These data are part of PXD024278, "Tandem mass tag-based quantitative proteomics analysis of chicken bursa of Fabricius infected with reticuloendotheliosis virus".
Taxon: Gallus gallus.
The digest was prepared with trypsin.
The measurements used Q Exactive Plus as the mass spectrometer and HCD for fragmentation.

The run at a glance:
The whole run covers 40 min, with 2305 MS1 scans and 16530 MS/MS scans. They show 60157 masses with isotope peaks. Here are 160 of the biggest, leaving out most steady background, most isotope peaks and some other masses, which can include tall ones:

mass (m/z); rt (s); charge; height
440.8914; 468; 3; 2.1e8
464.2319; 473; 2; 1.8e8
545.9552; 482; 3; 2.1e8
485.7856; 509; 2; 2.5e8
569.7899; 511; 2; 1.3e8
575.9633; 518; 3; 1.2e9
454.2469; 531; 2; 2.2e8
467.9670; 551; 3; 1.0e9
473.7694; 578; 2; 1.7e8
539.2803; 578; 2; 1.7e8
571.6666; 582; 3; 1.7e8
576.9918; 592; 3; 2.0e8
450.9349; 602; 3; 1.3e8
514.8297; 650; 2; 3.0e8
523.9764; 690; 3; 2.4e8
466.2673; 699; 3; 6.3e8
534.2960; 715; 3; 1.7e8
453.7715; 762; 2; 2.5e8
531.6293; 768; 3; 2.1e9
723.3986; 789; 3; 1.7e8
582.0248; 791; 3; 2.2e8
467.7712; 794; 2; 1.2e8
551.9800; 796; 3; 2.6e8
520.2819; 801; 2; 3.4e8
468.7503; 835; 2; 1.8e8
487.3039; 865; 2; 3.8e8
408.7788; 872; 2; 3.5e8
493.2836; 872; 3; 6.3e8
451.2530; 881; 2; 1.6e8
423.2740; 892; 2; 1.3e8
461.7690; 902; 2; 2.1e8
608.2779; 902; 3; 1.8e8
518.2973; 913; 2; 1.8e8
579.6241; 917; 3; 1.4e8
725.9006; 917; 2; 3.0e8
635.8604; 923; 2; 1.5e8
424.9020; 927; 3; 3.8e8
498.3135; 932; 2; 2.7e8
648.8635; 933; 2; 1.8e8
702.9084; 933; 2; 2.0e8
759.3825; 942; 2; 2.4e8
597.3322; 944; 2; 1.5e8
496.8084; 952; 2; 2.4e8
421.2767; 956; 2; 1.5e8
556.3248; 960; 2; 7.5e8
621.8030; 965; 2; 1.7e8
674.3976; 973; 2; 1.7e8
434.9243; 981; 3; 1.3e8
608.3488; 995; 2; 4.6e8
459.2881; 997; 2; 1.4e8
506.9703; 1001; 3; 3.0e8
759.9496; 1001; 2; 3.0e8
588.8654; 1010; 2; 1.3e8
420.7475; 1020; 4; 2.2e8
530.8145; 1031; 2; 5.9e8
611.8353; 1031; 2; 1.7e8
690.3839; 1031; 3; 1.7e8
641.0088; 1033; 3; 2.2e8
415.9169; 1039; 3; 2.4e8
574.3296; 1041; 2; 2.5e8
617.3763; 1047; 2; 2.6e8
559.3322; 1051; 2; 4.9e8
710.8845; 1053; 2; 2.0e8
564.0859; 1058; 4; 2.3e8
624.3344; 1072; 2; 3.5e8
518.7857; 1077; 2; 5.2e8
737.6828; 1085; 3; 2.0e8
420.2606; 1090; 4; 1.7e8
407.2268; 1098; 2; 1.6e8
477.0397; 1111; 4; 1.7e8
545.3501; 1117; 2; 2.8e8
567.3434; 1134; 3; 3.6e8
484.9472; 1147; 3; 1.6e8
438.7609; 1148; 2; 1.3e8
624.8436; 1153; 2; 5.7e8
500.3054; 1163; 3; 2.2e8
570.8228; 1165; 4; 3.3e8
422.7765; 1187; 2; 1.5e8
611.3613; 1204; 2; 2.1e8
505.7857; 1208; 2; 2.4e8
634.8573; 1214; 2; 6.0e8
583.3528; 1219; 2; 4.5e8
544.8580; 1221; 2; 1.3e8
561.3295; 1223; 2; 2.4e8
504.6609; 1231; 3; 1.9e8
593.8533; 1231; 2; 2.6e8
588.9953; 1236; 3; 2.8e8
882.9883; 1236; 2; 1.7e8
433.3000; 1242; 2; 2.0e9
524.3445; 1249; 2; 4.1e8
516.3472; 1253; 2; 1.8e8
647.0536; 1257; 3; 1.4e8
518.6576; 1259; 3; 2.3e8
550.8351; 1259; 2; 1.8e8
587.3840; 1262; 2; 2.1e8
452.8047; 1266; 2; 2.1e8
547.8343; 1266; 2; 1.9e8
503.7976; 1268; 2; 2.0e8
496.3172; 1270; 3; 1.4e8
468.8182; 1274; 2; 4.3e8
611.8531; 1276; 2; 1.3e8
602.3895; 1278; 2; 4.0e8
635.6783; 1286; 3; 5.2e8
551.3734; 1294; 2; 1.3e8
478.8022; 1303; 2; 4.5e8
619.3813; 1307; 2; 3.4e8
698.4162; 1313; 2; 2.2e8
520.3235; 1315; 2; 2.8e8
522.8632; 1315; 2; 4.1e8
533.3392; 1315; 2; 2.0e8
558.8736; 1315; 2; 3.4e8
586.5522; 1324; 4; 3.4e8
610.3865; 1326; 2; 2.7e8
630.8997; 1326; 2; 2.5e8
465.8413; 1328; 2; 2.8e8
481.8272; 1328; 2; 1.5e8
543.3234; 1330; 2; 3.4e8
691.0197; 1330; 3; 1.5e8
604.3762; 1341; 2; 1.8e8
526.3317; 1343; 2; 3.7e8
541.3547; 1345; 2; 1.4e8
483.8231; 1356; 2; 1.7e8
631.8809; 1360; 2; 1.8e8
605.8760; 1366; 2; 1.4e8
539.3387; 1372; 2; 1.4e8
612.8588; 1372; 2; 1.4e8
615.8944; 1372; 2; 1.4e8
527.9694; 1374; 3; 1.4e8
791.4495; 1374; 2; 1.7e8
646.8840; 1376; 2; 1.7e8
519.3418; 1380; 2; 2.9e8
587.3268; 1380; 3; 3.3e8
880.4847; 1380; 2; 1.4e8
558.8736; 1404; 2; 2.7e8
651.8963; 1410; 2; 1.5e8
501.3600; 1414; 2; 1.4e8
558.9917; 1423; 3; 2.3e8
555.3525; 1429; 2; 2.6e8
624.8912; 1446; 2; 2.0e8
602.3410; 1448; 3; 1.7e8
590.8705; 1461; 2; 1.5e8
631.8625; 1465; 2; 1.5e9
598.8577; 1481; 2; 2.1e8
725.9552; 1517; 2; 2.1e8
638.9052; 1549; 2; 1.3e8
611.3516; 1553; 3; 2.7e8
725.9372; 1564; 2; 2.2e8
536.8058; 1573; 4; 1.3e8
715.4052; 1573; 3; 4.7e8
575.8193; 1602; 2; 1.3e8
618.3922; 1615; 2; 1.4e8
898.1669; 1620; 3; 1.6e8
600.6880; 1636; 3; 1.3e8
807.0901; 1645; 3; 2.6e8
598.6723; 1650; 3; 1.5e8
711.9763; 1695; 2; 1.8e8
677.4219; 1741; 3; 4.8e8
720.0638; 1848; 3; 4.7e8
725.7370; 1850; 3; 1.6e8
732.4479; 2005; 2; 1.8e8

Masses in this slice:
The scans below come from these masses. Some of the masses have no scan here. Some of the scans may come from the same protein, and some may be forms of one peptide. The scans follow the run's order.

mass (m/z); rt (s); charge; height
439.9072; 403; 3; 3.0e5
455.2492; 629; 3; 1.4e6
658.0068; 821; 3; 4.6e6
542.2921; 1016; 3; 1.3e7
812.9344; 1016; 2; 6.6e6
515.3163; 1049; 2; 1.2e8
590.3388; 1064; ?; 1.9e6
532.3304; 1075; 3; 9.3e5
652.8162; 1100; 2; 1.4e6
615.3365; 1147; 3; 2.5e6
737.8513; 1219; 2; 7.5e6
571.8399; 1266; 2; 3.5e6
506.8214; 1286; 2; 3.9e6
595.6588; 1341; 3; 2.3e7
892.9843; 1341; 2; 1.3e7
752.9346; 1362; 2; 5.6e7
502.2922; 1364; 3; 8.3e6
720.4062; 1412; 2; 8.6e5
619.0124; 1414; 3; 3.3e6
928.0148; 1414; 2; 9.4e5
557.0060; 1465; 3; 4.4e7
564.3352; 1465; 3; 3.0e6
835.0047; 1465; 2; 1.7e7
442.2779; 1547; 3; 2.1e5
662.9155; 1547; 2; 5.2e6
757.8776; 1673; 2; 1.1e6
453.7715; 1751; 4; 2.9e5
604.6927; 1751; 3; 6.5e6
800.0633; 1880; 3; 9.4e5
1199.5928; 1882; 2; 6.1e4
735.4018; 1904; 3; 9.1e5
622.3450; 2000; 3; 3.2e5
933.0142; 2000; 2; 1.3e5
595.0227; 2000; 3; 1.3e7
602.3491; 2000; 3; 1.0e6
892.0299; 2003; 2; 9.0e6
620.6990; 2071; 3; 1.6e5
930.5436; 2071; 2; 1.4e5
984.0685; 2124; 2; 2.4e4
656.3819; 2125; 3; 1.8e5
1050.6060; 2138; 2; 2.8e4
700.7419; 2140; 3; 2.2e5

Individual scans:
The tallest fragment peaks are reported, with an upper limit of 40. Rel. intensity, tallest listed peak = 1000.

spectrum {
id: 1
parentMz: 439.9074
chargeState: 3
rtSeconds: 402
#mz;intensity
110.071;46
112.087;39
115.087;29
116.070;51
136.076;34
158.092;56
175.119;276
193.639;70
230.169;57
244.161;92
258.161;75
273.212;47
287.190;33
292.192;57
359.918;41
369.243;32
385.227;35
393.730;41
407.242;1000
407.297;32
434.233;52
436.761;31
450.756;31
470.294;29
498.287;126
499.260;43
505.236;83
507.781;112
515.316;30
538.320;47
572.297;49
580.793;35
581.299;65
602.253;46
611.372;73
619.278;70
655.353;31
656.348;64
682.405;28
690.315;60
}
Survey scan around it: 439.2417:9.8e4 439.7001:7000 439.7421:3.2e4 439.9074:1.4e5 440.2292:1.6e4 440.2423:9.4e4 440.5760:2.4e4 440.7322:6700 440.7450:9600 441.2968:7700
Putative peptide: (tmt)-REIANSNER
Estimated confidence: almost certain
Source protein: Transcription factor AP-4 (TFAP4, R4GIE6)
Fragment assignments:
ion	m/z
R-17 immonium	112.087
y1-17	158.092
y1	175.119
b1^2+	193.639
tag ion	230.169
b2^2+	258.161
b5^2+	407.242
precursor-17^3+	434.233
b6^2+	450.756
b2-17	498.287
b7-17^2+	499.260
y4	505.236
b7^2+	507.781
b2	515.316
b8^2+	572.297
y5-17	602.253
b3-17	611.372
y5	619.278
b4-17	682.405
y6	690.315

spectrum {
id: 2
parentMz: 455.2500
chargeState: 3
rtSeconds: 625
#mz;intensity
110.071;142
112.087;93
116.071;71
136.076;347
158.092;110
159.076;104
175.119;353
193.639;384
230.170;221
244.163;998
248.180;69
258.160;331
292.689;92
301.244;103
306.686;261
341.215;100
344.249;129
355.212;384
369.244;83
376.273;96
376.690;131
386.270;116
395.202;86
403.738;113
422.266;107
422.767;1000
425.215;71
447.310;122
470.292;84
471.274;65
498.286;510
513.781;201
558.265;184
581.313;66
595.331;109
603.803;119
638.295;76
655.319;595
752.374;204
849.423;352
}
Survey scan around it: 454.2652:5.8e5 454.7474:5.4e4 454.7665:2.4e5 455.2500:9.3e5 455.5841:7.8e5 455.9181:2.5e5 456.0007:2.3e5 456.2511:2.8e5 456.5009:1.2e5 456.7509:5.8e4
Putative peptide: (tmt)-REPPPYGYR
Estimated confidence: almost certain
Source protein: SNW domain-containing protein 1 (SNW1, A0A8V0XNZ1)
Fragment assignments:
ion	m/z
R-17 immonium	112.087
Y immonium	136.076
y1-17	158.092
y1	175.119
b1^2+	193.639
tag ion	230.170
b2^2+	258.160
b3^2+	306.686
b4^2+	355.212
y6^2+	376.690
b1	386.270
y3	395.202
b5^2+	403.738
y7^2+	425.215
b2-17	498.286
b7^2+	513.781
y4	558.265
y5-17	638.295
y5	655.319
y6	752.374
y7	849.423

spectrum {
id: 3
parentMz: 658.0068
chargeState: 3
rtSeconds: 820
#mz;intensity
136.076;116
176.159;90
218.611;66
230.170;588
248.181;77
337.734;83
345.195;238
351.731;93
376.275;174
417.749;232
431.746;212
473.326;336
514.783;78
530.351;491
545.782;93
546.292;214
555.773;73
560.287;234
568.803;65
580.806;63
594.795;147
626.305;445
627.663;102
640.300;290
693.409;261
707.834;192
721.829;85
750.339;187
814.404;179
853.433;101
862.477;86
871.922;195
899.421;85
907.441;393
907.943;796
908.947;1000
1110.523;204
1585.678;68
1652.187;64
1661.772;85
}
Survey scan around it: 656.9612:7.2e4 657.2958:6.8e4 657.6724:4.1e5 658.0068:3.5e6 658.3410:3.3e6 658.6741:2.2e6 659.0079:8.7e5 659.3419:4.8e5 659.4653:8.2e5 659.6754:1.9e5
Putative peptide: (tmt)-DK(tmt)C(cam)PC(cam)C(cam)YGPK(tmt)
Estimated confidence: almost certain
Source protein: Collagen alpha-3(VI) chain (COL6A3, P15989)
Fragment assignments:
ion	m/z
Y immonium	136.076
tag ion	230.170
b1	345.195
b2^2+	351.731
y1	376.275
b3^2+	431.746
y2	473.326
y3	530.351
y7^2+	555.773
b5^2+	560.287
b6^2+	640.300
y4	693.409
b7^2+	721.829
b8^2+	750.339
y9^2+	814.404
y5	853.433
b3	862.477
y7	1110.523

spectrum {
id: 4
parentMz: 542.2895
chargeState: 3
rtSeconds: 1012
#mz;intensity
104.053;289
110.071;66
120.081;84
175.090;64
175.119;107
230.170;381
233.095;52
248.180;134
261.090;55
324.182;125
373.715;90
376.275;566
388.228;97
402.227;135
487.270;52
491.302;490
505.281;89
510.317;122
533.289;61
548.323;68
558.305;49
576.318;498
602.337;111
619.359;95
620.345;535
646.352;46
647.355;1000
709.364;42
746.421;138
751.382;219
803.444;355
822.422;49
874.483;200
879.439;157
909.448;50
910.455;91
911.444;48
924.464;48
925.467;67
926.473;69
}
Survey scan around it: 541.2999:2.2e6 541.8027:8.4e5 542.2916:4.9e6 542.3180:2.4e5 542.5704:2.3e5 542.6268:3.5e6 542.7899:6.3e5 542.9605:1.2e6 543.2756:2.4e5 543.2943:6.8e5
Putative peptide: (tmt)-STSAAVGAMEDK(tmt)
Estimated confidence: almost certain
Source protein: Testin (TES, Q90YH9)
Fragment assignments:
ion	m/z
M immonium	104.053
tag ion	230.170
internal-ME-28	233.095
internal-ME	261.090
y1	376.275
b3-18	487.270
y2	491.302
b3	505.281
a4	548.323
b4-18	558.305
b4	576.318
y3-18	602.337
a5	619.359
y3	620.345
b5	647.355
b6	746.421
y4	751.382
b7	803.444
y5	822.422
b8	874.483
y6	879.439

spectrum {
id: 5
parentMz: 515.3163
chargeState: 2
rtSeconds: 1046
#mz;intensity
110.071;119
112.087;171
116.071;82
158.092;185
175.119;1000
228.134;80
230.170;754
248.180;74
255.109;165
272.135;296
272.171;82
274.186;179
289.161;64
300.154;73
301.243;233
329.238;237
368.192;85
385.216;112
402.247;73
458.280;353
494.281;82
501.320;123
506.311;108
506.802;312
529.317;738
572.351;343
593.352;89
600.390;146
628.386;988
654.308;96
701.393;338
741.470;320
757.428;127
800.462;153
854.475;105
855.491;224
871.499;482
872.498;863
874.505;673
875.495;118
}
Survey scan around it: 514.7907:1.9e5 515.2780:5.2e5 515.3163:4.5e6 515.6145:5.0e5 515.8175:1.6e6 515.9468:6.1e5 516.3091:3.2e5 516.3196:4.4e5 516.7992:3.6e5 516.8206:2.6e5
Putative peptide: (tmt)-VEAVLNR
Estimated confidence: almost certain
Source protein: Collagen alpha-3(VI) chain (COL6A3, P15989)
Fragment assignments:
ion	m/z
R-17 immonium	112.087
y1-17	158.092
y1	175.119
internal-LN	228.134
tag ion	230.170
y2-17	272.135
y2	289.161
internal-EAV	300.154
a1	301.243
b1	329.238
y3-17	385.216
y3	402.247
b2	458.280
precursor-18^2+	506.311
precursor-17^2+	506.802
b3	529.317
y5	572.351
a4	600.390
b4	628.386
y6	701.393
b5	741.470

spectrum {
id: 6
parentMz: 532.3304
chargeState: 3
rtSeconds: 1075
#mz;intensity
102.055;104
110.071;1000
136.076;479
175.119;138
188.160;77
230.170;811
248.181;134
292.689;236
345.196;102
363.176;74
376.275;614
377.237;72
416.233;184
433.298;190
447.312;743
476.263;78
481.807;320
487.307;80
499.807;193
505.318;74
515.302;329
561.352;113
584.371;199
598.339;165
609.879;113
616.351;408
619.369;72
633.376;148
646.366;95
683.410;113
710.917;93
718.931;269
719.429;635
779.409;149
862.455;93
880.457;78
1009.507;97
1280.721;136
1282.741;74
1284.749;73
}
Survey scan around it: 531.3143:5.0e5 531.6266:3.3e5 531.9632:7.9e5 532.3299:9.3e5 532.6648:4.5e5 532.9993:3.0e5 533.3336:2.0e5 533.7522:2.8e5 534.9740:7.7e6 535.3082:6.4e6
Putative peptide: (tmt)-FLK(tmt)DQEK(tmt)
Estimated confidence: almost certain
Source protein: DNA-dependent protein kinase catalytic subunit (PRKDC, Q8QGX4)
Fragment assignments:
ion	m/z
E immonium	102.055
tag ion	230.170
y1	376.275
b1	377.237
b4^2+	481.807
y2-18	487.307
y2	505.318
y6^2+	609.879
y3-17	616.351
y3	633.376

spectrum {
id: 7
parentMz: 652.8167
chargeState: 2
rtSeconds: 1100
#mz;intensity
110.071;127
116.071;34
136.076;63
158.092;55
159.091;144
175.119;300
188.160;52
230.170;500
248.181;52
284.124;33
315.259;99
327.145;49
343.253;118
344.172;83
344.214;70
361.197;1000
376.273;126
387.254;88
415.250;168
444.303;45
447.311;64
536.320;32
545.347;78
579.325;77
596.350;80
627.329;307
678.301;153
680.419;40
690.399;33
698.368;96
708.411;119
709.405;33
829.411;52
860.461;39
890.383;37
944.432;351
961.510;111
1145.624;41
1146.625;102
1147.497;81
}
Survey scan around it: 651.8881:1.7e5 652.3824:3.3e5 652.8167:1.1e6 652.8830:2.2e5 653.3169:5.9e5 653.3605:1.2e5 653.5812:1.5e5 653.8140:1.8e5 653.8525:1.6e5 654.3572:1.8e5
Putative peptide: (tmt)-GGAPDAMDWR
Estimated confidence: almost certain
Source protein: Cathepsin S (CTSS, A0A8V1AFH0)
Fragment assignments:
ion	m/z
y1-17	158.092
W immonium	159.091
y1	175.119
tag ion	230.170
internal-APD	284.124
y2-17	344.172
b2	344.214
y2	361.197
a3	387.254
b3	415.250
b5	627.329
y5	678.301
b6	698.368
b7	829.411
y7	890.383
b8	944.432
Probable second peptide in the scan: (tmt)-ITTYPPGAVR (2+, m/z 652.38): b2 444.303, b3 545.347, y6 596.350, b4 708.411, y8 860.461, y9 961.510

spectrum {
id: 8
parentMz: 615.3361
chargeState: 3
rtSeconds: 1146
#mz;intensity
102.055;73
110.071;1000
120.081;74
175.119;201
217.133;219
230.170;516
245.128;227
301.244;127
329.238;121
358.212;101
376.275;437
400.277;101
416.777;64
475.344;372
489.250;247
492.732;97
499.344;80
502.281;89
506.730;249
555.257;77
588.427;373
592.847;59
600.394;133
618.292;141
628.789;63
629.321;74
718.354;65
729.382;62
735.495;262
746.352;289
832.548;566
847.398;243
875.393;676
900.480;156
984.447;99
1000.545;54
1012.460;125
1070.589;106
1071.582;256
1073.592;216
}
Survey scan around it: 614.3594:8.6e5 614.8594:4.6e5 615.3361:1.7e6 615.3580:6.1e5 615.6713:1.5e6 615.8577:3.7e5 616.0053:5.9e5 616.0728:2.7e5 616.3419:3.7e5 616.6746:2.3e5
Putative peptide: (tmt)-GSDEQEHPFLVK(tmt)
Estimated confidence: almost certain
Source protein: DNA-dependent protein kinase catalytic subunit (PRKDC, Q8QGX4)
Fragment assignments:
ion	m/z
E immonium	102.055
H immonium	110.071
F immonium	120.081
internal-PF-28	217.133
tag ion	230.170
internal-PF	245.128
internal-PFL	358.212
y1	376.275
y5^2+	416.777
y2	475.344
b3	489.250
b7^2+	506.730
b8^2+	555.257
y3	588.427
b4	618.292
b9^2+	628.789
a5	718.354
y4	735.495
b5	746.352
y5	832.548
a6	847.398
b6	875.393
b7	1012.460

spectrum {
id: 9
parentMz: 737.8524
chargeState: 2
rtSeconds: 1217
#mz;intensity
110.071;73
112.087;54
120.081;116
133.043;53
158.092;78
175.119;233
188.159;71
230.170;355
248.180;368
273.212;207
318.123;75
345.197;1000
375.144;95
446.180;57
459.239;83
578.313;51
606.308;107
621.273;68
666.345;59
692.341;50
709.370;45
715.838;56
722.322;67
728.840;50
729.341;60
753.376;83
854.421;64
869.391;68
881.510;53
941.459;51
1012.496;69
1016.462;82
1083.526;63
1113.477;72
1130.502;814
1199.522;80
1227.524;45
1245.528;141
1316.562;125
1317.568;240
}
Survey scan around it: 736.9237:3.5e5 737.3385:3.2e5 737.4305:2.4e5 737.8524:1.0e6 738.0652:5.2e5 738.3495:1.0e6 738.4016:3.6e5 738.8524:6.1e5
Putative peptide: (tmt)-N(deam)NFFTSAAGC(cam)R
Estimated confidence: almost certain
Source protein: Collagen alpha-3(VI) chain (COL6A3, P15989)
Fragment assignments:
ion	m/z
R-17 immonium	112.087
F immonium	120.081
C(cam) immonium	133.043
y1-17	158.092
y1	175.119
tag ion	230.170
y2-17	318.123
b1	345.197
y3-17	375.144
y4-17	446.180
b2	459.239
a3	578.313
b3	606.308
y6	621.273
y7	722.322
precursor-18^2+	728.840
precursor-17^2+	729.341
b4	753.376
b5	854.421
y8	869.391
b6	941.459
b7	1012.496
y9	1016.462
b8	1083.526
y10-17	1113.477
y10	1130.502

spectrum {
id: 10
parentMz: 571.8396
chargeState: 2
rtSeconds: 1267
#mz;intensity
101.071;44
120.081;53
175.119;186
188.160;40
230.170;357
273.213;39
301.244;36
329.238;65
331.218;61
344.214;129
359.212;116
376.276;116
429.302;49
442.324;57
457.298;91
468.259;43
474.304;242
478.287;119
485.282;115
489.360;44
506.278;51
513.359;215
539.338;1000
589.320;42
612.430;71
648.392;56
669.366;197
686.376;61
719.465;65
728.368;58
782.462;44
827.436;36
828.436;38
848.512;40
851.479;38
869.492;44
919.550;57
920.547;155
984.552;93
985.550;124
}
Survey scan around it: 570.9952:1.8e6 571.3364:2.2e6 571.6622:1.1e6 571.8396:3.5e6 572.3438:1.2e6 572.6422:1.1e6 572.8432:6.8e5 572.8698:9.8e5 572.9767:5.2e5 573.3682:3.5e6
Putative peptide: (tmt)-NLPDISVR
Estimated confidence: almost certain
Source protein: DNA-dependent protein kinase catalytic subunit (PRKDC, Q8QGX4)
Fragment assignments:
ion	m/z
y1	175.119
tag ion	230.170
b1	344.214
a2	429.302
b2	457.298
y4	474.304
b4	669.366
y6	686.376
b5	782.462
b6-18	851.479
b6	869.492

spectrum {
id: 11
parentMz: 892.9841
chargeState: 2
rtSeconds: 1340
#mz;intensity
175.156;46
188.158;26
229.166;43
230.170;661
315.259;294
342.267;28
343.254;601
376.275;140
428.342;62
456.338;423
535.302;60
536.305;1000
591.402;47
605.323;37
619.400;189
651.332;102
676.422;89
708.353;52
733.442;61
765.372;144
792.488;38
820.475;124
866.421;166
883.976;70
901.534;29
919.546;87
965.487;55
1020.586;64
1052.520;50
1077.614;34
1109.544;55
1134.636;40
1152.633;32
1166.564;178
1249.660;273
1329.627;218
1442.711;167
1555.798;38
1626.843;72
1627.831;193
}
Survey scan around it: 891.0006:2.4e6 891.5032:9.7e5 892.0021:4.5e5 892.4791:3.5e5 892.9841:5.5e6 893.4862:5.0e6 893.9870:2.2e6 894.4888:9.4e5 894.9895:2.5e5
Putative peptide: (tmt)-IIYGGSVTGGN(deam)C(cam)K(tmt)
Estimated confidence: almost certain
Source protein: Triosephosphate isomerase (TPI1, P00940)
Fragment assignments:
ion	m/z
tag ion	230.170
a1	315.259
b1	343.254
y1	376.275
a2	428.342
b2	456.338
y2	536.305
a3	591.402
b3	619.400
y3	651.332
b4	676.422
y4	708.353
b5	733.442
y5	765.372
b6	820.475
y6	866.421
precursor-18^2+	883.976
b7-18	901.534
b7	919.546
y7	965.487
b8	1020.586
y8	1052.520
b9	1077.614
y9	1109.544
b10	1134.636
y10	1166.564
b11	1249.660
y11	1329.627
y12	1442.711

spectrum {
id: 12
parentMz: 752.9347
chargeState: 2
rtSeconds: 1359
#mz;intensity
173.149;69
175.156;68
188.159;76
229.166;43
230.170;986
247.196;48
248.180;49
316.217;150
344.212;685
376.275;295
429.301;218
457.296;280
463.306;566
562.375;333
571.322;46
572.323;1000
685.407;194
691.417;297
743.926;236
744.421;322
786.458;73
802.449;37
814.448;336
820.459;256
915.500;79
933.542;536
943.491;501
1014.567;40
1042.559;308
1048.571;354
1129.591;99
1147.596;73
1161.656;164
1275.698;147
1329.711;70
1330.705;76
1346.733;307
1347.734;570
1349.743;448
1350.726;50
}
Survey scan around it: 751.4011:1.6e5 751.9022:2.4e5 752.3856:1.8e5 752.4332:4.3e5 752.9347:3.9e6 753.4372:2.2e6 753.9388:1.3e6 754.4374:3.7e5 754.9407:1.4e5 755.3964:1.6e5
Putative peptide: (tmt)-NIDLEEVSK(tmt)
Estimated confidence: almost certain
Source protein: Collagen alpha-3(VI) chain (COL6A3, P15989)
Fragment assignments:
ion	m/z
tag ion	230.170
a1	316.217
b1	344.212
y1	376.275
a2	429.301
b2	457.296
y2	463.306
y3	562.375
b3	572.323
b4	685.407
y4	691.417
precursor-18^2+	743.926
precursor-17^2+	744.421
a5	786.458
y5-18	802.449
b5	814.448
y5	820.459
a6	915.500
y6	933.542
b6	943.491
a7	1014.567
b7	1042.559
y7	1048.571
b8	1129.591
y8	1161.656

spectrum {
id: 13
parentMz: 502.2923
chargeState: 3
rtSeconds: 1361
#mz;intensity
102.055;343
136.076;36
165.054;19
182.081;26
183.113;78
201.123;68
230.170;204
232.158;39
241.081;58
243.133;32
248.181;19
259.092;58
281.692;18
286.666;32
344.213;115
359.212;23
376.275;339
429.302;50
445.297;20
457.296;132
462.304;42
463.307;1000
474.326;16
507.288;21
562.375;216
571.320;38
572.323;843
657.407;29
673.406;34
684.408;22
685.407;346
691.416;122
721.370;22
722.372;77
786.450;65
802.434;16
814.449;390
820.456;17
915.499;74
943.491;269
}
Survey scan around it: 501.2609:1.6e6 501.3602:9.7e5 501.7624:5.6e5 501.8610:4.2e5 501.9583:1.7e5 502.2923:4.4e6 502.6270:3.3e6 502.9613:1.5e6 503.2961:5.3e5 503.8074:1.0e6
Same neutral mass as scan 12, in a different charge state and at about the same time. Recurring here: that scan's b4, b5, b6, y1, y2, y3, y4 and y5.
Putative peptide: (tmt)-NIDLEEVSK(tmt)
Estimated confidence: almost certain
Source protein: Collagen alpha-3(VI) chain (COL6A3, P15989)
Fragment assignments:
ion	m/z
E immonium	102.055
tag ion	230.170
y2^2+	232.158
internal-EE-18	241.081
internal-LE	243.133
internal-EE	259.092
y3^2+	281.692
b1	344.213
y1	376.275
a2	429.302
y2-18	445.297
b2	457.296
y2	463.307
y3	562.375
b3	572.323
a4	657.407
y4-18	673.406
b4	685.407
y4	691.416
a5	786.450
b5	814.449
y5	820.456
a6	915.499
b6	943.491

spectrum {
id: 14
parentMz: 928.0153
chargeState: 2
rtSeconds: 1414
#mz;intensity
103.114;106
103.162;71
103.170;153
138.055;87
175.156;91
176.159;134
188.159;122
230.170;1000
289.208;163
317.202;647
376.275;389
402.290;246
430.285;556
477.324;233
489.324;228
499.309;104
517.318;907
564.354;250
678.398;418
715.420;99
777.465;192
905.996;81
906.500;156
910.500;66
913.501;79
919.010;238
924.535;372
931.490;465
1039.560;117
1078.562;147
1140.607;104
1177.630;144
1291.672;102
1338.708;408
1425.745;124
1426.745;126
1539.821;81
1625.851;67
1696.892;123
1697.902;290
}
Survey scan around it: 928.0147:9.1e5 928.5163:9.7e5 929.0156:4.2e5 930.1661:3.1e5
Putative peptide: (tmt)-SLSPTTDFVNSTK(tmt)
Estimated confidence: almost certain
Source protein: Serpin family B member 5 (SERPINB5, A0A8V0YCF4)
Fragment assignments:
ion	m/z
tag ion	230.170
a1	289.208
b1	317.202
y1	376.275
a2	402.290
b2	430.285
y2	477.324
a3	489.324
b3-18	499.309
b3	517.318
y3	564.354
y4	678.398
b5	715.420
y5	777.465
precursor-18^2+	919.010
y6	924.535
b7	931.490
y7	1039.560
b8	1078.562
y8	1140.607
b9	1177.630
b10	1291.672
y10	1338.708
y11	1425.745
y11 isotope	1426.745

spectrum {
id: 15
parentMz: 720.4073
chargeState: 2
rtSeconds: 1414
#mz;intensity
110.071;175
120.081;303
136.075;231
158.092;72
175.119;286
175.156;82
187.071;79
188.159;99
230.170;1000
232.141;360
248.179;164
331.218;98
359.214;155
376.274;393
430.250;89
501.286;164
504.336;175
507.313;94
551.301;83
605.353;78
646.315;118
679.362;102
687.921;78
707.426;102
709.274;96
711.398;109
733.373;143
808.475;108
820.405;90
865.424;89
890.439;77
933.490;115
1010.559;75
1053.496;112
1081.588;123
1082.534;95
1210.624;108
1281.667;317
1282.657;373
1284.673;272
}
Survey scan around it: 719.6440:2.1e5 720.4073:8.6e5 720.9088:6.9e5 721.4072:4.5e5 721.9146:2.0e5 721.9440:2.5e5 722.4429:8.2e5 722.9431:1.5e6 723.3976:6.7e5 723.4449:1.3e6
Putative peptide: (tmt)-EAAMTSLMK(tmt)
Estimated confidence: almost certain
Source protein: Tubulin-specific chaperone D (TBCD, Q5ZI87)
Fragment assignments:
ion	m/z
tag ion	230.170
a1	331.218
b1	359.214
y1	376.274
b2	430.250
b3	501.286
y2	507.313
y4	707.426
precursor-18^2+	711.398
b5	733.373
y5	808.475
b6	820.405
b7	933.490
y7	1010.559
y8	1081.588

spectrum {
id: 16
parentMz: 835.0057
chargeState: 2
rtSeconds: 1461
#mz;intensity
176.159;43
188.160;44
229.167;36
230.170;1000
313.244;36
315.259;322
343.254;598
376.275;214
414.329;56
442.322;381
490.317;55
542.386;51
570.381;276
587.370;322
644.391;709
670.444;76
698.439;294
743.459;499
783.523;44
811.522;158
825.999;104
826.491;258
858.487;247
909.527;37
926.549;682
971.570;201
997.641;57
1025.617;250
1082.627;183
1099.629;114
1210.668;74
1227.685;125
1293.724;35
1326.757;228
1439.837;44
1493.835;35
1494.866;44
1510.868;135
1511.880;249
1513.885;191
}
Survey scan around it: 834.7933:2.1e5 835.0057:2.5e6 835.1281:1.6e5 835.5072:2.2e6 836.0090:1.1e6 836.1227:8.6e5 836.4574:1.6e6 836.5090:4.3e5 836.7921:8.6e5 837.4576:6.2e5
Putative peptide: (tmt)-IVQQLDVGPNK(tmt)
Estimated confidence: almost certain
Source protein: Collagen alpha-3(VI) chain (COL6A3, P15989)
Fragment assignments:
ion	m/z
tag ion	230.170
a1	315.259
b1	343.254
y1	376.275
a2	414.329
b2	442.322
y2	490.317
a3	542.386
b3	570.381
y3	587.370
y4	644.391
a4	670.444
b4	698.439
y5	743.459
a5	783.523
b5	811.522
precursor-18^2+	825.999
precursor-17^2+	826.491
y6	858.487
b6-17	909.527
b6	926.549
y7	971.570
b7	1025.617
y8	1099.629
y9-17	1210.668
y9	1227.685
b10	1293.724
y10	1326.757

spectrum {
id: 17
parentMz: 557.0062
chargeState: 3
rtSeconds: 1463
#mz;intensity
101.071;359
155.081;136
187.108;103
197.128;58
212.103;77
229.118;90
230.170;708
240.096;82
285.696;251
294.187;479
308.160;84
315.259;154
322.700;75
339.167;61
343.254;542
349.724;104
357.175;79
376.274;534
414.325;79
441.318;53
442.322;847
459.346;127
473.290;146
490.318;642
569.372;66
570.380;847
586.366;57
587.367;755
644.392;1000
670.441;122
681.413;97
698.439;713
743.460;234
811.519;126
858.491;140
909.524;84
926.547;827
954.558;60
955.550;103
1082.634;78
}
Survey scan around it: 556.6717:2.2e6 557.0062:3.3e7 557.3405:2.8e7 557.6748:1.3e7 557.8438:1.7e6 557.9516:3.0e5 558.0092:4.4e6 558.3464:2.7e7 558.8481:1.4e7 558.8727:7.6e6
Same neutral mass as scan 16, in a different charge state and at about the same time. Recurring here: scan 16's b5, b6, y1, y2, y3, y4, y5 and y6.
Putative peptide: (tmt)-IVQQLDVGPNK(tmt)
Estimated confidence: almost certain
Source protein: Collagen alpha-3(VI) chain (COL6A3, P15989)
Fragment assignments:
ion	m/z
Q immonium	101.071
internal-GP	155.081
internal-PN	212.103
internal-LD	229.118
tag ion	230.170
y3^2+	294.187
a1	315.259
y4^2+	322.700
b1	343.254
internal-QLD	357.175
y1	376.274
a2	414.325
b2	442.322
y2-17	473.290
y2	490.318
b3	570.380
y3	587.367
y4	644.392
a4	670.441
b4-17	681.413
b4	698.439
y5	743.460
b5	811.519
y6	858.491
b6-17	909.524
b6	926.547
b8	1082.634

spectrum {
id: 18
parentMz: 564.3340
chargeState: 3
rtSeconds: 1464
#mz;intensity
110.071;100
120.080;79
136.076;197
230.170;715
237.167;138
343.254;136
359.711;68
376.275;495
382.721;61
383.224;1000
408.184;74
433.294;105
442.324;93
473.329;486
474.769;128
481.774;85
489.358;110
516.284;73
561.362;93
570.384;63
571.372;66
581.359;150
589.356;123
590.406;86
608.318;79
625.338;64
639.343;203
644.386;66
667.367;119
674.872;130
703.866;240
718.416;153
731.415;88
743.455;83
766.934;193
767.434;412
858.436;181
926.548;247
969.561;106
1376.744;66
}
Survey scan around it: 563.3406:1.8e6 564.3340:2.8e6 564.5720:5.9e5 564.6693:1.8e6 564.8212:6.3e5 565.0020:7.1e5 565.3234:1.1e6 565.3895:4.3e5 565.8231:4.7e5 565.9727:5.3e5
Relative to scan 16, the neutral mass is about 21.98 Da heavier. Shared peaks include scan 16's b1, b2, b3, y1, y4 and y5.
Putative peptide: (tmt)-IVQQLDVGPNK(tmt) with a sodium ion in place of a proton (+21.982 Da) (unlocalised)
Estimated confidence: about even
Runners-up: (tmt)-IVQQLDVGNPK(tmt) and a sodium ion in place of a proton (+21.982 Da), position not fixed by the fragments, less likely
Two adjacent residues could be the other way round.
Source protein: Collagen alpha-3(VI) chain (COL6A3, P15989), if the peptide is right
Fragment assignments for the first candidate:
ion	m/z
tag ion	230.170
b1	343.254
y1	376.275
b2	442.324
b3	570.384
y9^2+	625.338
y4	644.386
y10^2+	674.872
y5	743.455

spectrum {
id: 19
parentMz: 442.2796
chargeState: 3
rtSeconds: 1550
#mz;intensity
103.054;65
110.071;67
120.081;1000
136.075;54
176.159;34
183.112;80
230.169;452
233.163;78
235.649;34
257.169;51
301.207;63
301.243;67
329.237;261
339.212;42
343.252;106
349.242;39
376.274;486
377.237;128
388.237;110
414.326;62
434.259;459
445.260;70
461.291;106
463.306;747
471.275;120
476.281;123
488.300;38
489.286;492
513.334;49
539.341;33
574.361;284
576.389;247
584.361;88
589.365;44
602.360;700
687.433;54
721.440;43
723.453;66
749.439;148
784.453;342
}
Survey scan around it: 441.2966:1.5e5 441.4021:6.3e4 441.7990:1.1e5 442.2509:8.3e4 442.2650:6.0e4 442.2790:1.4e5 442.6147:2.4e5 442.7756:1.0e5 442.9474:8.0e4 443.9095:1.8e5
Putative peptide: (tmt)-ASTIFLSK(tmt)
Estimated confidence: almost certain
Source protein: Cyclin Y (CCNY, A0A8V0XP97)
Fragment assignments:
ion	m/z
F immonium	120.081
tag ion	230.169
b1	301.207
y1	376.274
b2	388.237
a3	461.291
y2	463.306
b3-18	471.275
b3	489.286
y3	576.389
b4-18	584.361
b4	602.360
a5	721.440
y4	723.453
b5	749.439

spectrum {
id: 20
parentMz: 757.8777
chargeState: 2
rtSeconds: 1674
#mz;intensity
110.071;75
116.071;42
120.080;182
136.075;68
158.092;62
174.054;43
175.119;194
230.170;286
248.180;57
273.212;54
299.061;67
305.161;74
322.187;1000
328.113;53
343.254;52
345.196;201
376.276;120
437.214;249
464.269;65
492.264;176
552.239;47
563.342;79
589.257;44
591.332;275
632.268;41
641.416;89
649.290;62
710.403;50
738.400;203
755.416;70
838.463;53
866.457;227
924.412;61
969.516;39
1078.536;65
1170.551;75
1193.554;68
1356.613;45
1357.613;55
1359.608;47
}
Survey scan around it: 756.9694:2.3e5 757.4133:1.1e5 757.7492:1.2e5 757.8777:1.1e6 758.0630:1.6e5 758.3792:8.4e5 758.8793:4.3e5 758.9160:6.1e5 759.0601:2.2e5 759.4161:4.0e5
Putative peptide: (tmt)-DFVFQPN(deam)DFR
Estimated confidence: almost certain
Source protein: Collagen alpha-3(VI) chain (COL6A3, P15989)
Fragment assignments:
ion	m/z
F immonium	120.080
y1-17	158.092
y1	175.119
tag ion	230.170
y2-17	305.161
y2	322.187
internal-PN(deam)D	328.113
b1	345.196
y3	437.214
a2	464.269
b2	492.264
y4	552.239
a3	563.342
b3	591.332
y5-17	632.268
y5	649.290
a4	710.403
b4	738.400
a5	838.463
b5	866.457
y7	924.412
b7	1078.536
y9	1170.551
b8	1193.554

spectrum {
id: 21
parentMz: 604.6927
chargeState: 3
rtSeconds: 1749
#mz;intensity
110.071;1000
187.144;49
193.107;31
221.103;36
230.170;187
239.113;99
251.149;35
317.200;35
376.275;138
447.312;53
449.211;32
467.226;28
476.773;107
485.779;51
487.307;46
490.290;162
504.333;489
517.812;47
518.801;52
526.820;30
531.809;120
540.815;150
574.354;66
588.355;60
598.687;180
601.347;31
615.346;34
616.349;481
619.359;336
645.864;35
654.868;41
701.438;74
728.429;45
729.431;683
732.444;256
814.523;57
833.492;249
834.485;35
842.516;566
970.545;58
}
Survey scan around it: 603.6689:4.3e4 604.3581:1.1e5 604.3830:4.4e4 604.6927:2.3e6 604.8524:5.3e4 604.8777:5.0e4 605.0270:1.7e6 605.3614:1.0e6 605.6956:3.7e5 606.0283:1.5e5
Putative peptide: (tmt)-SLGELIHTLN(deam)GAK(tmt)
Estimated confidence: almost certain
Source protein: Triosephosphate isomerase (TPI1, P00940)
Fragment assignments:
ion	m/z
H immonium	110.071
internal-HT-18	221.103
tag ion	230.170
internal-HT	239.113
internal-IH	251.149
b1	317.200
y1	376.275
y2	447.312
internal-HTLN(deam)	467.226
y7-18^2+	476.773
y7^2+	485.779
b3	487.307
b7^2+	490.290
y3	504.333
b8-18^2+	531.809
b8^2+	540.815
b9-18^2+	588.355
precursor-18^3+	598.687
y4-18	601.347
b4	616.349
y4	619.359
b10-18^2+	645.864
b10^2+	654.868
a5	701.438
b5	729.431
y5	732.444
a6	814.523
y6	833.492
b6	842.516
y7	970.545

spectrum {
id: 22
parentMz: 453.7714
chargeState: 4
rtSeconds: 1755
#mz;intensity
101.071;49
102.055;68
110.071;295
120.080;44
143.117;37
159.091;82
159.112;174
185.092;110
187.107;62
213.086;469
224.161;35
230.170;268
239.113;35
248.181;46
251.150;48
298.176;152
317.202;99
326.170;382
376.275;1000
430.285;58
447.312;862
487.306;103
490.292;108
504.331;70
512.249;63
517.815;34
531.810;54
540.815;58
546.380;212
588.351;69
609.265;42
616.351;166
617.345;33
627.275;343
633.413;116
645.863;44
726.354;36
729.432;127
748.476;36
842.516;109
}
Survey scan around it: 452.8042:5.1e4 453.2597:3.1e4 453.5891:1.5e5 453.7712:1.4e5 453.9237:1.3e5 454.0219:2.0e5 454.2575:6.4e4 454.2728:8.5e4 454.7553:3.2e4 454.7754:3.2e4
Same neutral mass as scan 21, at another charge and at about the same time. Shared peaks include scan 21's b4, b5, b6, b7^2+, b8^2+, y1, y2 and y3.
Putative peptide: (tmt)-SLGELIHTLN(deam)GAK(tmt)
Estimated confidence: highly likely
Source protein: Triosephosphate isomerase (TPI1, P00940)
Fragment assignments:
ion	m/z
E immonium	102.055
H immonium	110.071
y2^2+	224.161
tag ion	230.170
internal-HT	239.113
internal-IH	251.150
b1	317.202
y1	376.275
b2	430.285
y2	447.312
b3	487.306
b7^2+	490.292
y3	504.331
b8-18^2+	531.810
b8^2+	540.815
b9-18^2+	588.351
b4	616.351
b10-18^2+	645.863
b5	729.432
b6	842.516

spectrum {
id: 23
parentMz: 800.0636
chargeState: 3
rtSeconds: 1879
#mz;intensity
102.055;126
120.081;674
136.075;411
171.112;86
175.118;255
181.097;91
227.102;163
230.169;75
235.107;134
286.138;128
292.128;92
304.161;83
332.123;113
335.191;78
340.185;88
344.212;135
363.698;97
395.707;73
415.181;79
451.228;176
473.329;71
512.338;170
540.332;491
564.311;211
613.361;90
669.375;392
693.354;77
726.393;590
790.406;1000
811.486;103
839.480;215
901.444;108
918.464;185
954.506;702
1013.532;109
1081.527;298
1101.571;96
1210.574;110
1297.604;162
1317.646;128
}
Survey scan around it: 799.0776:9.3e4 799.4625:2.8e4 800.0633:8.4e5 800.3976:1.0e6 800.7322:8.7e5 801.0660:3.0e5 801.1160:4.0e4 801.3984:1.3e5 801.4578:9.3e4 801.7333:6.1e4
Putative peptide: (tmt)-GGPVEGLDFSEYQPELFER
Estimated confidence: almost certain
Source protein: Collagen alpha-3(VI) chain (COL6A3, P15989)
Fragment assignments:
ion	m/z
E immonium	102.055
F immonium	120.081
Y immonium	136.075
internal-GL	171.112
y1	175.118
internal-PE	227.102
tag ion	230.169
internal-FS	235.107
internal-VEG	286.138
internal-YQ	292.128
y2	304.161
internal-PEL	340.185
b2	344.212
y6^2+	395.707
internal-EGLD	415.181
y3	451.228
a4	512.338
b4	540.332
y4	564.311
b5	669.375
y5	693.354
b6	726.393
y6	790.406
a7	811.486
b7	839.480
y7-17	901.444
y7	918.464
b8	954.506
y8	1081.527
b9	1101.571
y9	1210.574
y10	1297.604
b11	1317.646

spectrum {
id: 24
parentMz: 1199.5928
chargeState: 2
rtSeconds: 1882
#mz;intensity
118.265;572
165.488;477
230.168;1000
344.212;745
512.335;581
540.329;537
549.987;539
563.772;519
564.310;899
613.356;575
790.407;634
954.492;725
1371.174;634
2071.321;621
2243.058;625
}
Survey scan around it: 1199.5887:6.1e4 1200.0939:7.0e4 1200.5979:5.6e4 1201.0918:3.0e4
Same neutral mass as scan 23, at another charge and at about the same time. Recurring here: that scan's b2, b4, b8, y4 and y6.
Putative peptide: (tmt)-GGPVEGLDFSEYQPELFER
Estimated confidence: highly likely
Source protein: Collagen alpha-3(VI) chain (COL6A3, P15989)
Fragment assignments:
ion	m/z
tag ion	230.168
b2	344.212
a4	512.335
b4	540.329
y4	564.310
y6	790.407
b8	954.492

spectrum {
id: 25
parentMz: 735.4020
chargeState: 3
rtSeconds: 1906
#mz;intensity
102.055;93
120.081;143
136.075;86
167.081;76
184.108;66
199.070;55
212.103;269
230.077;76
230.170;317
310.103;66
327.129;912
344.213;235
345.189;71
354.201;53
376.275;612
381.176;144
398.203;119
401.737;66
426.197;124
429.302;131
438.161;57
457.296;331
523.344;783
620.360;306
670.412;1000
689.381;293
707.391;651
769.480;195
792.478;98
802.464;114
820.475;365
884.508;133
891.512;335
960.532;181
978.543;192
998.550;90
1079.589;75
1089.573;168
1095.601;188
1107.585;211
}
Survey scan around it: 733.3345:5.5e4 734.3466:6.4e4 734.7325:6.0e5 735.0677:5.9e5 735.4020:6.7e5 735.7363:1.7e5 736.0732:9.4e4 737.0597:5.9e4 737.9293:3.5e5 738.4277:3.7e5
Putative peptide: (tmt)-NIYSLASEPNDVFFK(tmt) as its M+2 isotope
Estimated confidence: almost certain
Source protein: Collagen alpha-3(VI) chain (COL6A3, P15989)
Fragment assignments:
ion	m/z
E immonium	102.055
F immonium	120.081
Y immonium	136.075
internal-PN-28	184.108
internal-PN	212.103
internal-ND	230.077
tag ion	230.170
internal-PND	327.129
b1	344.213
y1	376.275
internal-PNDV	426.197
a2	429.302
b2	457.296
y2	523.344
b3	620.360
y3	670.412
b4-18	689.381
b4	707.391
y4	769.480
a5	792.478
b5-18	802.464
b5	820.475
y5	884.508
b6	891.512
b7-18	960.532
b7	978.543
y6	998.550
a8	1079.589
b8-18	1089.573
y7	1095.601
b8	1107.585

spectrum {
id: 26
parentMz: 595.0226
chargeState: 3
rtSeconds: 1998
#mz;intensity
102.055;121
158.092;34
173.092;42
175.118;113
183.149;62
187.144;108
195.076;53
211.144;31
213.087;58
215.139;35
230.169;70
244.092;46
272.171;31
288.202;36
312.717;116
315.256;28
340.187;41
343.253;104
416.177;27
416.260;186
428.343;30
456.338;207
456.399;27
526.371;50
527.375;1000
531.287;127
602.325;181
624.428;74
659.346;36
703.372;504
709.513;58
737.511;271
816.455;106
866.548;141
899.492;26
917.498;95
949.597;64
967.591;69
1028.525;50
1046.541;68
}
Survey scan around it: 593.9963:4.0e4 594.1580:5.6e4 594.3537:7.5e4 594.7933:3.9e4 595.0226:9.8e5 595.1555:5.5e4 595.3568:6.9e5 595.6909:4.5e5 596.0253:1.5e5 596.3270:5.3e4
Putative peptide: (tmt)-LLAPIETLTADQIR
Estimated confidence: almost certain
Source protein: Collagen alpha-3(VI) chain (COL6A3, P15989)
Fragment assignments:
ion	m/z
E immonium	102.055
y1-17	158.092
internal-TA	173.092
y1	175.118
internal-PI-28	183.149
internal-TL-28	187.144
internal-PI	211.144
internal-TL	215.139
tag ion	230.169
internal-DQ	244.092
y2	288.202
a1	315.256
internal-PIE	340.187
b1	343.253
internal-TADQ	416.177
y3	416.260
a2	428.343
b2	456.338
b3	527.375
y4	531.287
y5	602.325
b4	624.428
y6	703.372
a5	709.513
b5	737.511
y7	816.455
b6	866.548
y8-18	899.492
y8	917.498
b7-18	949.597
b7	967.591
y9-18	1028.525
y9	1046.541

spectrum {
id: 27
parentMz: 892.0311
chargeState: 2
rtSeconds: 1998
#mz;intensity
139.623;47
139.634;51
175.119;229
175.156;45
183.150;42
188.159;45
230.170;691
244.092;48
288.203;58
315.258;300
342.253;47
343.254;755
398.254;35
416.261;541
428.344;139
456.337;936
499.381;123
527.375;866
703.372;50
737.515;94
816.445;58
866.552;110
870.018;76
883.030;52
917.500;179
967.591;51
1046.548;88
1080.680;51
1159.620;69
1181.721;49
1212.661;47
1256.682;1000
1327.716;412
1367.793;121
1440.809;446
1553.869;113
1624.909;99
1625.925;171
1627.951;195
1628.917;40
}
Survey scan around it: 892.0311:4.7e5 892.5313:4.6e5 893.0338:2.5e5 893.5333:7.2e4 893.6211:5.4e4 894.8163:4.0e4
The same neutral mass as scan 26, at another charge and at about the same time. The peaks in common include that scan's b7, y1, y2, y3, y6, y7, y8 and y9.
Putative peptide: (tmt)-LLAPIETLTADQIR
Estimated confidence: almost certain
Source protein: Collagen alpha-3(VI) chain (COL6A3, P15989)
Fragment assignments:
ion	m/z
y1	175.119
tag ion	230.170
internal-DQ	244.092
y2	288.203
a1	315.258
b1	343.254
y3	416.261
a2	428.344
b2	456.337
a3	499.381
b3	527.375
y6	703.372
b5	737.515
y7	816.445
b6	866.552
precursor-18^2+	883.030
y8	917.500
b7	967.591
y9	1046.548
b8	1080.680
y10	1159.620
b9	1181.721
y11	1256.682
y12	1327.716
b11	1367.793
y13	1440.809

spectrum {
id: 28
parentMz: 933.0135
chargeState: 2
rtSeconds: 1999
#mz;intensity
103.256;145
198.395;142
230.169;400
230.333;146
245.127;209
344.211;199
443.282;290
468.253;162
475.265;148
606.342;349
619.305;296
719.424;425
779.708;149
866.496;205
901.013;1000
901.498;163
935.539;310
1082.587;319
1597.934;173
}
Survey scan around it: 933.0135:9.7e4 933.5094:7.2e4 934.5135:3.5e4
Putative peptide: (tmt)-NVYIFPGIPALM(ox)ER
Estimated confidence: highly likely
Source protein: FAD synthase (FLAD1, A0A8V1AB50)
Fragment assignments:
ion	m/z
tag ion	230.169
b1	344.211
b2	443.282
b3	606.342
b4	719.424
b5	866.496
precursor-64^2+	901.013

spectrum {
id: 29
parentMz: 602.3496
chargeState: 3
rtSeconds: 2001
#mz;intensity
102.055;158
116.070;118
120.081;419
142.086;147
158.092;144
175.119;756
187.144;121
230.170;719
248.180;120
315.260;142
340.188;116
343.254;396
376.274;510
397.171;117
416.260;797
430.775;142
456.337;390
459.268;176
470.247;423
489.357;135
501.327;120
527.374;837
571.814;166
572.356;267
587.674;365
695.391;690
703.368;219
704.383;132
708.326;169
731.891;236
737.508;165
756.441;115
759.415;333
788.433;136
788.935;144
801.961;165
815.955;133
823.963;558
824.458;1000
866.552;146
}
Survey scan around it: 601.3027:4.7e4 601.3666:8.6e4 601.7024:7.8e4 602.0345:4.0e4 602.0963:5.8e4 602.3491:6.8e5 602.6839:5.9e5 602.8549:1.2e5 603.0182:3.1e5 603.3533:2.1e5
Putative peptide: none found

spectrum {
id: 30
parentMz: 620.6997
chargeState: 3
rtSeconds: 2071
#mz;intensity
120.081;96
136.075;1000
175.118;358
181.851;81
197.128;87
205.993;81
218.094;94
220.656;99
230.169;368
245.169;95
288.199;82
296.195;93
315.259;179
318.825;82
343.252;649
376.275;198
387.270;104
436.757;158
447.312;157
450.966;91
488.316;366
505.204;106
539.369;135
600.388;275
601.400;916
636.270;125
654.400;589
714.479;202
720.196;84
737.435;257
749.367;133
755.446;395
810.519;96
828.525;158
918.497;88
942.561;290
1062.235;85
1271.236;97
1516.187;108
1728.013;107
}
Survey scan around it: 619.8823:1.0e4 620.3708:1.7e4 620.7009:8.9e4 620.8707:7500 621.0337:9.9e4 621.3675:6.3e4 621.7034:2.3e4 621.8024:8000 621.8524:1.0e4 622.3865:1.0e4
Putative peptide: (tmt)-IPVDTYNNILTVLR
Estimated confidence: almost certain
Source protein: Vacuolar protein sorting-associated protein 35 (VPS35, A0A8V0ZWE2)
Fragment assignments:
ion	m/z
Y immonium	136.075
y1	175.118
internal-PV	197.128
tag ion	230.169
y2	288.199
a1	315.259
b1	343.252
y3	387.270
y4	488.316
b3	539.369
y5	601.400
b4	654.400
y6	714.479
b5-18	737.435
b5	755.446
y7-18	810.519
y7	828.525
b6	918.497
y8	942.561

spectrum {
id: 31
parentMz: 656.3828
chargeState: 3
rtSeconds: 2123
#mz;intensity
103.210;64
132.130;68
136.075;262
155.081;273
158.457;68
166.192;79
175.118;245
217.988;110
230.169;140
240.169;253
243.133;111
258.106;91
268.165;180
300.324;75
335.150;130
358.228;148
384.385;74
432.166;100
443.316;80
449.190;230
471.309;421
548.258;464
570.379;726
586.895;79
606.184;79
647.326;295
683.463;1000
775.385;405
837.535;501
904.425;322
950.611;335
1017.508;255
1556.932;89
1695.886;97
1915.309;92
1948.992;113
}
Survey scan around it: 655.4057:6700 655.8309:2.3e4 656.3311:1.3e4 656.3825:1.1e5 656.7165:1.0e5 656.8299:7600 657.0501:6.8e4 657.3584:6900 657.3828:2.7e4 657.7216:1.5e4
Putative peptide: (tmt)-QIVLPGILEQVVNC(cam)R
Estimated confidence: almost certain
Source protein: Vacuolar protein sorting-associated protein 35 (VPS35, A0A8V0ZWE2)
Fragment assignments:
ion	m/z
internal-PG	155.081
y1	175.118
tag ion	230.169
internal-LE	243.133
internal-EQ	258.106
internal-LPG	268.165
y2	335.150
b1	358.228
y3-17	432.166
a2	443.316
y3	449.190
b2	471.309
y4	548.258
b3	570.379
y5	647.326
b4	683.463
y6	775.385
b6	837.535
y7	904.425
b7	950.611
y8	1017.508

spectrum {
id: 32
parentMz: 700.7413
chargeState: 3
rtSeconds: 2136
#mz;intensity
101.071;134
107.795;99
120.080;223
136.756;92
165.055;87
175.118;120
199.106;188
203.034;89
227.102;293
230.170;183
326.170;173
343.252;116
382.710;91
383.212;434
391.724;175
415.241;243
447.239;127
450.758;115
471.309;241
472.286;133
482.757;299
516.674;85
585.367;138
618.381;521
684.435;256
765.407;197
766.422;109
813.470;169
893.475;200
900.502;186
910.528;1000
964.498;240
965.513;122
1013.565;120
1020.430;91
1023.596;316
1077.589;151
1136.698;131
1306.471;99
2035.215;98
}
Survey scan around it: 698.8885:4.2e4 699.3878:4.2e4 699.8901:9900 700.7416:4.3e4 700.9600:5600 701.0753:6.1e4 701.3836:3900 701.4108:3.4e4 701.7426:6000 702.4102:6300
Putative peptide: (tmt)-LQFM(ox)QAILPEVLSPIR
Estimated confidence: almost certain
Source protein: Collagen alpha-3(VI) chain (COL6A3, P15989)
Fragment assignments:
ion	m/z
Q immonium	101.071
F immonium	120.080
y1	175.118
internal-PE-28	199.106
internal-PE	227.102
tag ion	230.170
internal-PEV	326.170
b1	343.252
b2	471.309
y4	472.286
y5	585.367
b3	618.381
y6	684.435
b4	765.407
y7	813.470
b5	893.475
b6-64	900.502
y8	910.528
b6	964.498
y9	1023.596
b7	1077.589
y10	1136.698

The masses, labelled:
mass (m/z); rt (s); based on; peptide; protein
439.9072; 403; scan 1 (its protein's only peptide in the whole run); (tmt)-REIANSNER; TFAP4 (rests on one peptide)
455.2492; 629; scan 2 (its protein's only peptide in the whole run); (tmt)-REPPPYGYR; SNW1 (rests on one peptide)
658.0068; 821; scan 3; (tmt)-DK(tmt)C(cam)PC(cam)C(cam)YGPK(tmt); COL6A3
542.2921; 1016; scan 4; (tmt)-STSAAVGAMEDK(tmt); TES
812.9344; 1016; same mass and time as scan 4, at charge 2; (tmt)-STSAAVGAMEDK(tmt); TES
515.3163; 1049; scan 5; (tmt)-VEAVLNR; COL6A3
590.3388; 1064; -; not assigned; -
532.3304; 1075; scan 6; (tmt)-FLK(tmt)DQEK(tmt); PRKDC
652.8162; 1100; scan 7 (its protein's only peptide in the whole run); (tmt)-GGAPDAMDWR; CTSS (rests on one peptide)
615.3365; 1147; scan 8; (tmt)-GSDEQEHPFLVK(tmt); PRKDC
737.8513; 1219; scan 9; (tmt)-N(deam)NFFTSAAGC(cam)R; COL6A3
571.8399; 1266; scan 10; (tmt)-NLPDISVR; PRKDC
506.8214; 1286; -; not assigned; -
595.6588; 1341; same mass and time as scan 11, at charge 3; (tmt)-IIYGGSVTGGN(deam)C(cam)K(tmt); TPI1
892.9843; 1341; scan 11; (tmt)-IIYGGSVTGGN(deam)C(cam)K(tmt); TPI1
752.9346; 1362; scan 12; (tmt)-NIDLEEVSK(tmt); COL6A3
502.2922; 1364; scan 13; (tmt)-NIDLEEVSK(tmt); COL6A3
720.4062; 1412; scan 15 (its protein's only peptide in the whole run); (tmt)-EAAMTSLMK(tmt); TBCD (rests on one peptide)
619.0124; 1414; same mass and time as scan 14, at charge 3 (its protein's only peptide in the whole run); (tmt)-SLSPTTDFVNSTK(tmt); SERPINB5 (rests on one peptide)
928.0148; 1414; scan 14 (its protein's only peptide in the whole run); (tmt)-SLSPTTDFVNSTK(tmt); SERPINB5 (rests on one peptide)
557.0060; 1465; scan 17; (tmt)-IVQQLDVGPNK(tmt); COL6A3
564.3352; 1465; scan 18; (tmt)-IVQQLDVGPNK(tmt), carrying a sodium ion in place of a proton (+21.982 Da) at an undetermined site (uncertain); COL6A3, if the peptide is right
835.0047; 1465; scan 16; (tmt)-IVQQLDVGPNK(tmt); COL6A3
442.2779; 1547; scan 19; (tmt)-ASTIFLSK(tmt); CCNY
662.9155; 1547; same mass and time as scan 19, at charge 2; (tmt)-ASTIFLSK(tmt); CCNY
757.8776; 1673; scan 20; (tmt)-DFVFQPN(deam)DFR; COL6A3
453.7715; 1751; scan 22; (tmt)-SLGELIHTLN(deam)GAK(tmt); TPI1
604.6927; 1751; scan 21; (tmt)-SLGELIHTLN(deam)GAK(tmt); TPI1
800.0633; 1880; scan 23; (tmt)-GGPVEGLDFSEYQPELFER; COL6A3
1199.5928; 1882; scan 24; (tmt)-GGPVEGLDFSEYQPELFER; COL6A3
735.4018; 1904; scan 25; (tmt)-NIYSLASEPNDVFFK(tmt) as its M+2 isotope; COL6A3
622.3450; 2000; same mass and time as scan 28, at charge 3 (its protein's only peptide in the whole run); (tmt)-NVYIFPGIPALM(ox)ER; FLAD1 (rests on one peptide)
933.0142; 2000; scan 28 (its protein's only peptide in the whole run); (tmt)-NVYIFPGIPALM(ox)ER; FLAD1 (rests on one peptide)
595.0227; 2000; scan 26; (tmt)-LLAPIETLTADQIR; COL6A3
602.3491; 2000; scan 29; not assigned; -
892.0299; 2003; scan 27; (tmt)-LLAPIETLTADQIR; COL6A3
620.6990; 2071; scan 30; (tmt)-IPVDTYNNILTVLR; VPS35
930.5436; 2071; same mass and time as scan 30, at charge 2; (tmt)-IPVDTYNNILTVLR; VPS35
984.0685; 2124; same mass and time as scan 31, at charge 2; (tmt)-QIVLPGILEQVVNC(cam)R; VPS35
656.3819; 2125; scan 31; (tmt)-QIVLPGILEQVVNC(cam)R; VPS35
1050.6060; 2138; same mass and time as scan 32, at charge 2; (tmt)-LQFM(ox)QAILPEVLSPIR; COL6A3
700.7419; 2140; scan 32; (tmt)-LQFM(ox)QAILPEVLSPIR; COL6A3

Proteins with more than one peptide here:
- Scans 3, 5, 9, 12, 13, 16, 17, 20, 23, 24, 25, 26, 27 and 32: 10 peptides of Collagen alpha-3(VI) chain (COL6A3, P15989). These scans cover residues 533-543, 599-624, 1410-1423, 1467-1477, 1782-1790, 1867-1873, 1900-1918, 2390-2399 and 2788-2802 of its 3137 residues. Scan 18 may belong here too.
- Scans 6, 8 and 10: 3 peptides of DNA-dependent protein kinase catalytic subunit (PRKDC, Q8QGX4). These scans cover residues 1393-1400, 2737-2743 and 3748-3759 of its 4134 residues.
- Scans 11, 21 and 22: 2 peptides of Triosephosphate isomerase (TPI1, P00940). These scans cover residues 20-32 and 206-218 of its 248 residues.
- Scans 30 and 31: 2 peptides of Vacuolar protein sorting-associated protein 35 (VPS35, A0A8V0ZWE2). These scans cover residues 240-254 and 404-417 of its 799 residues.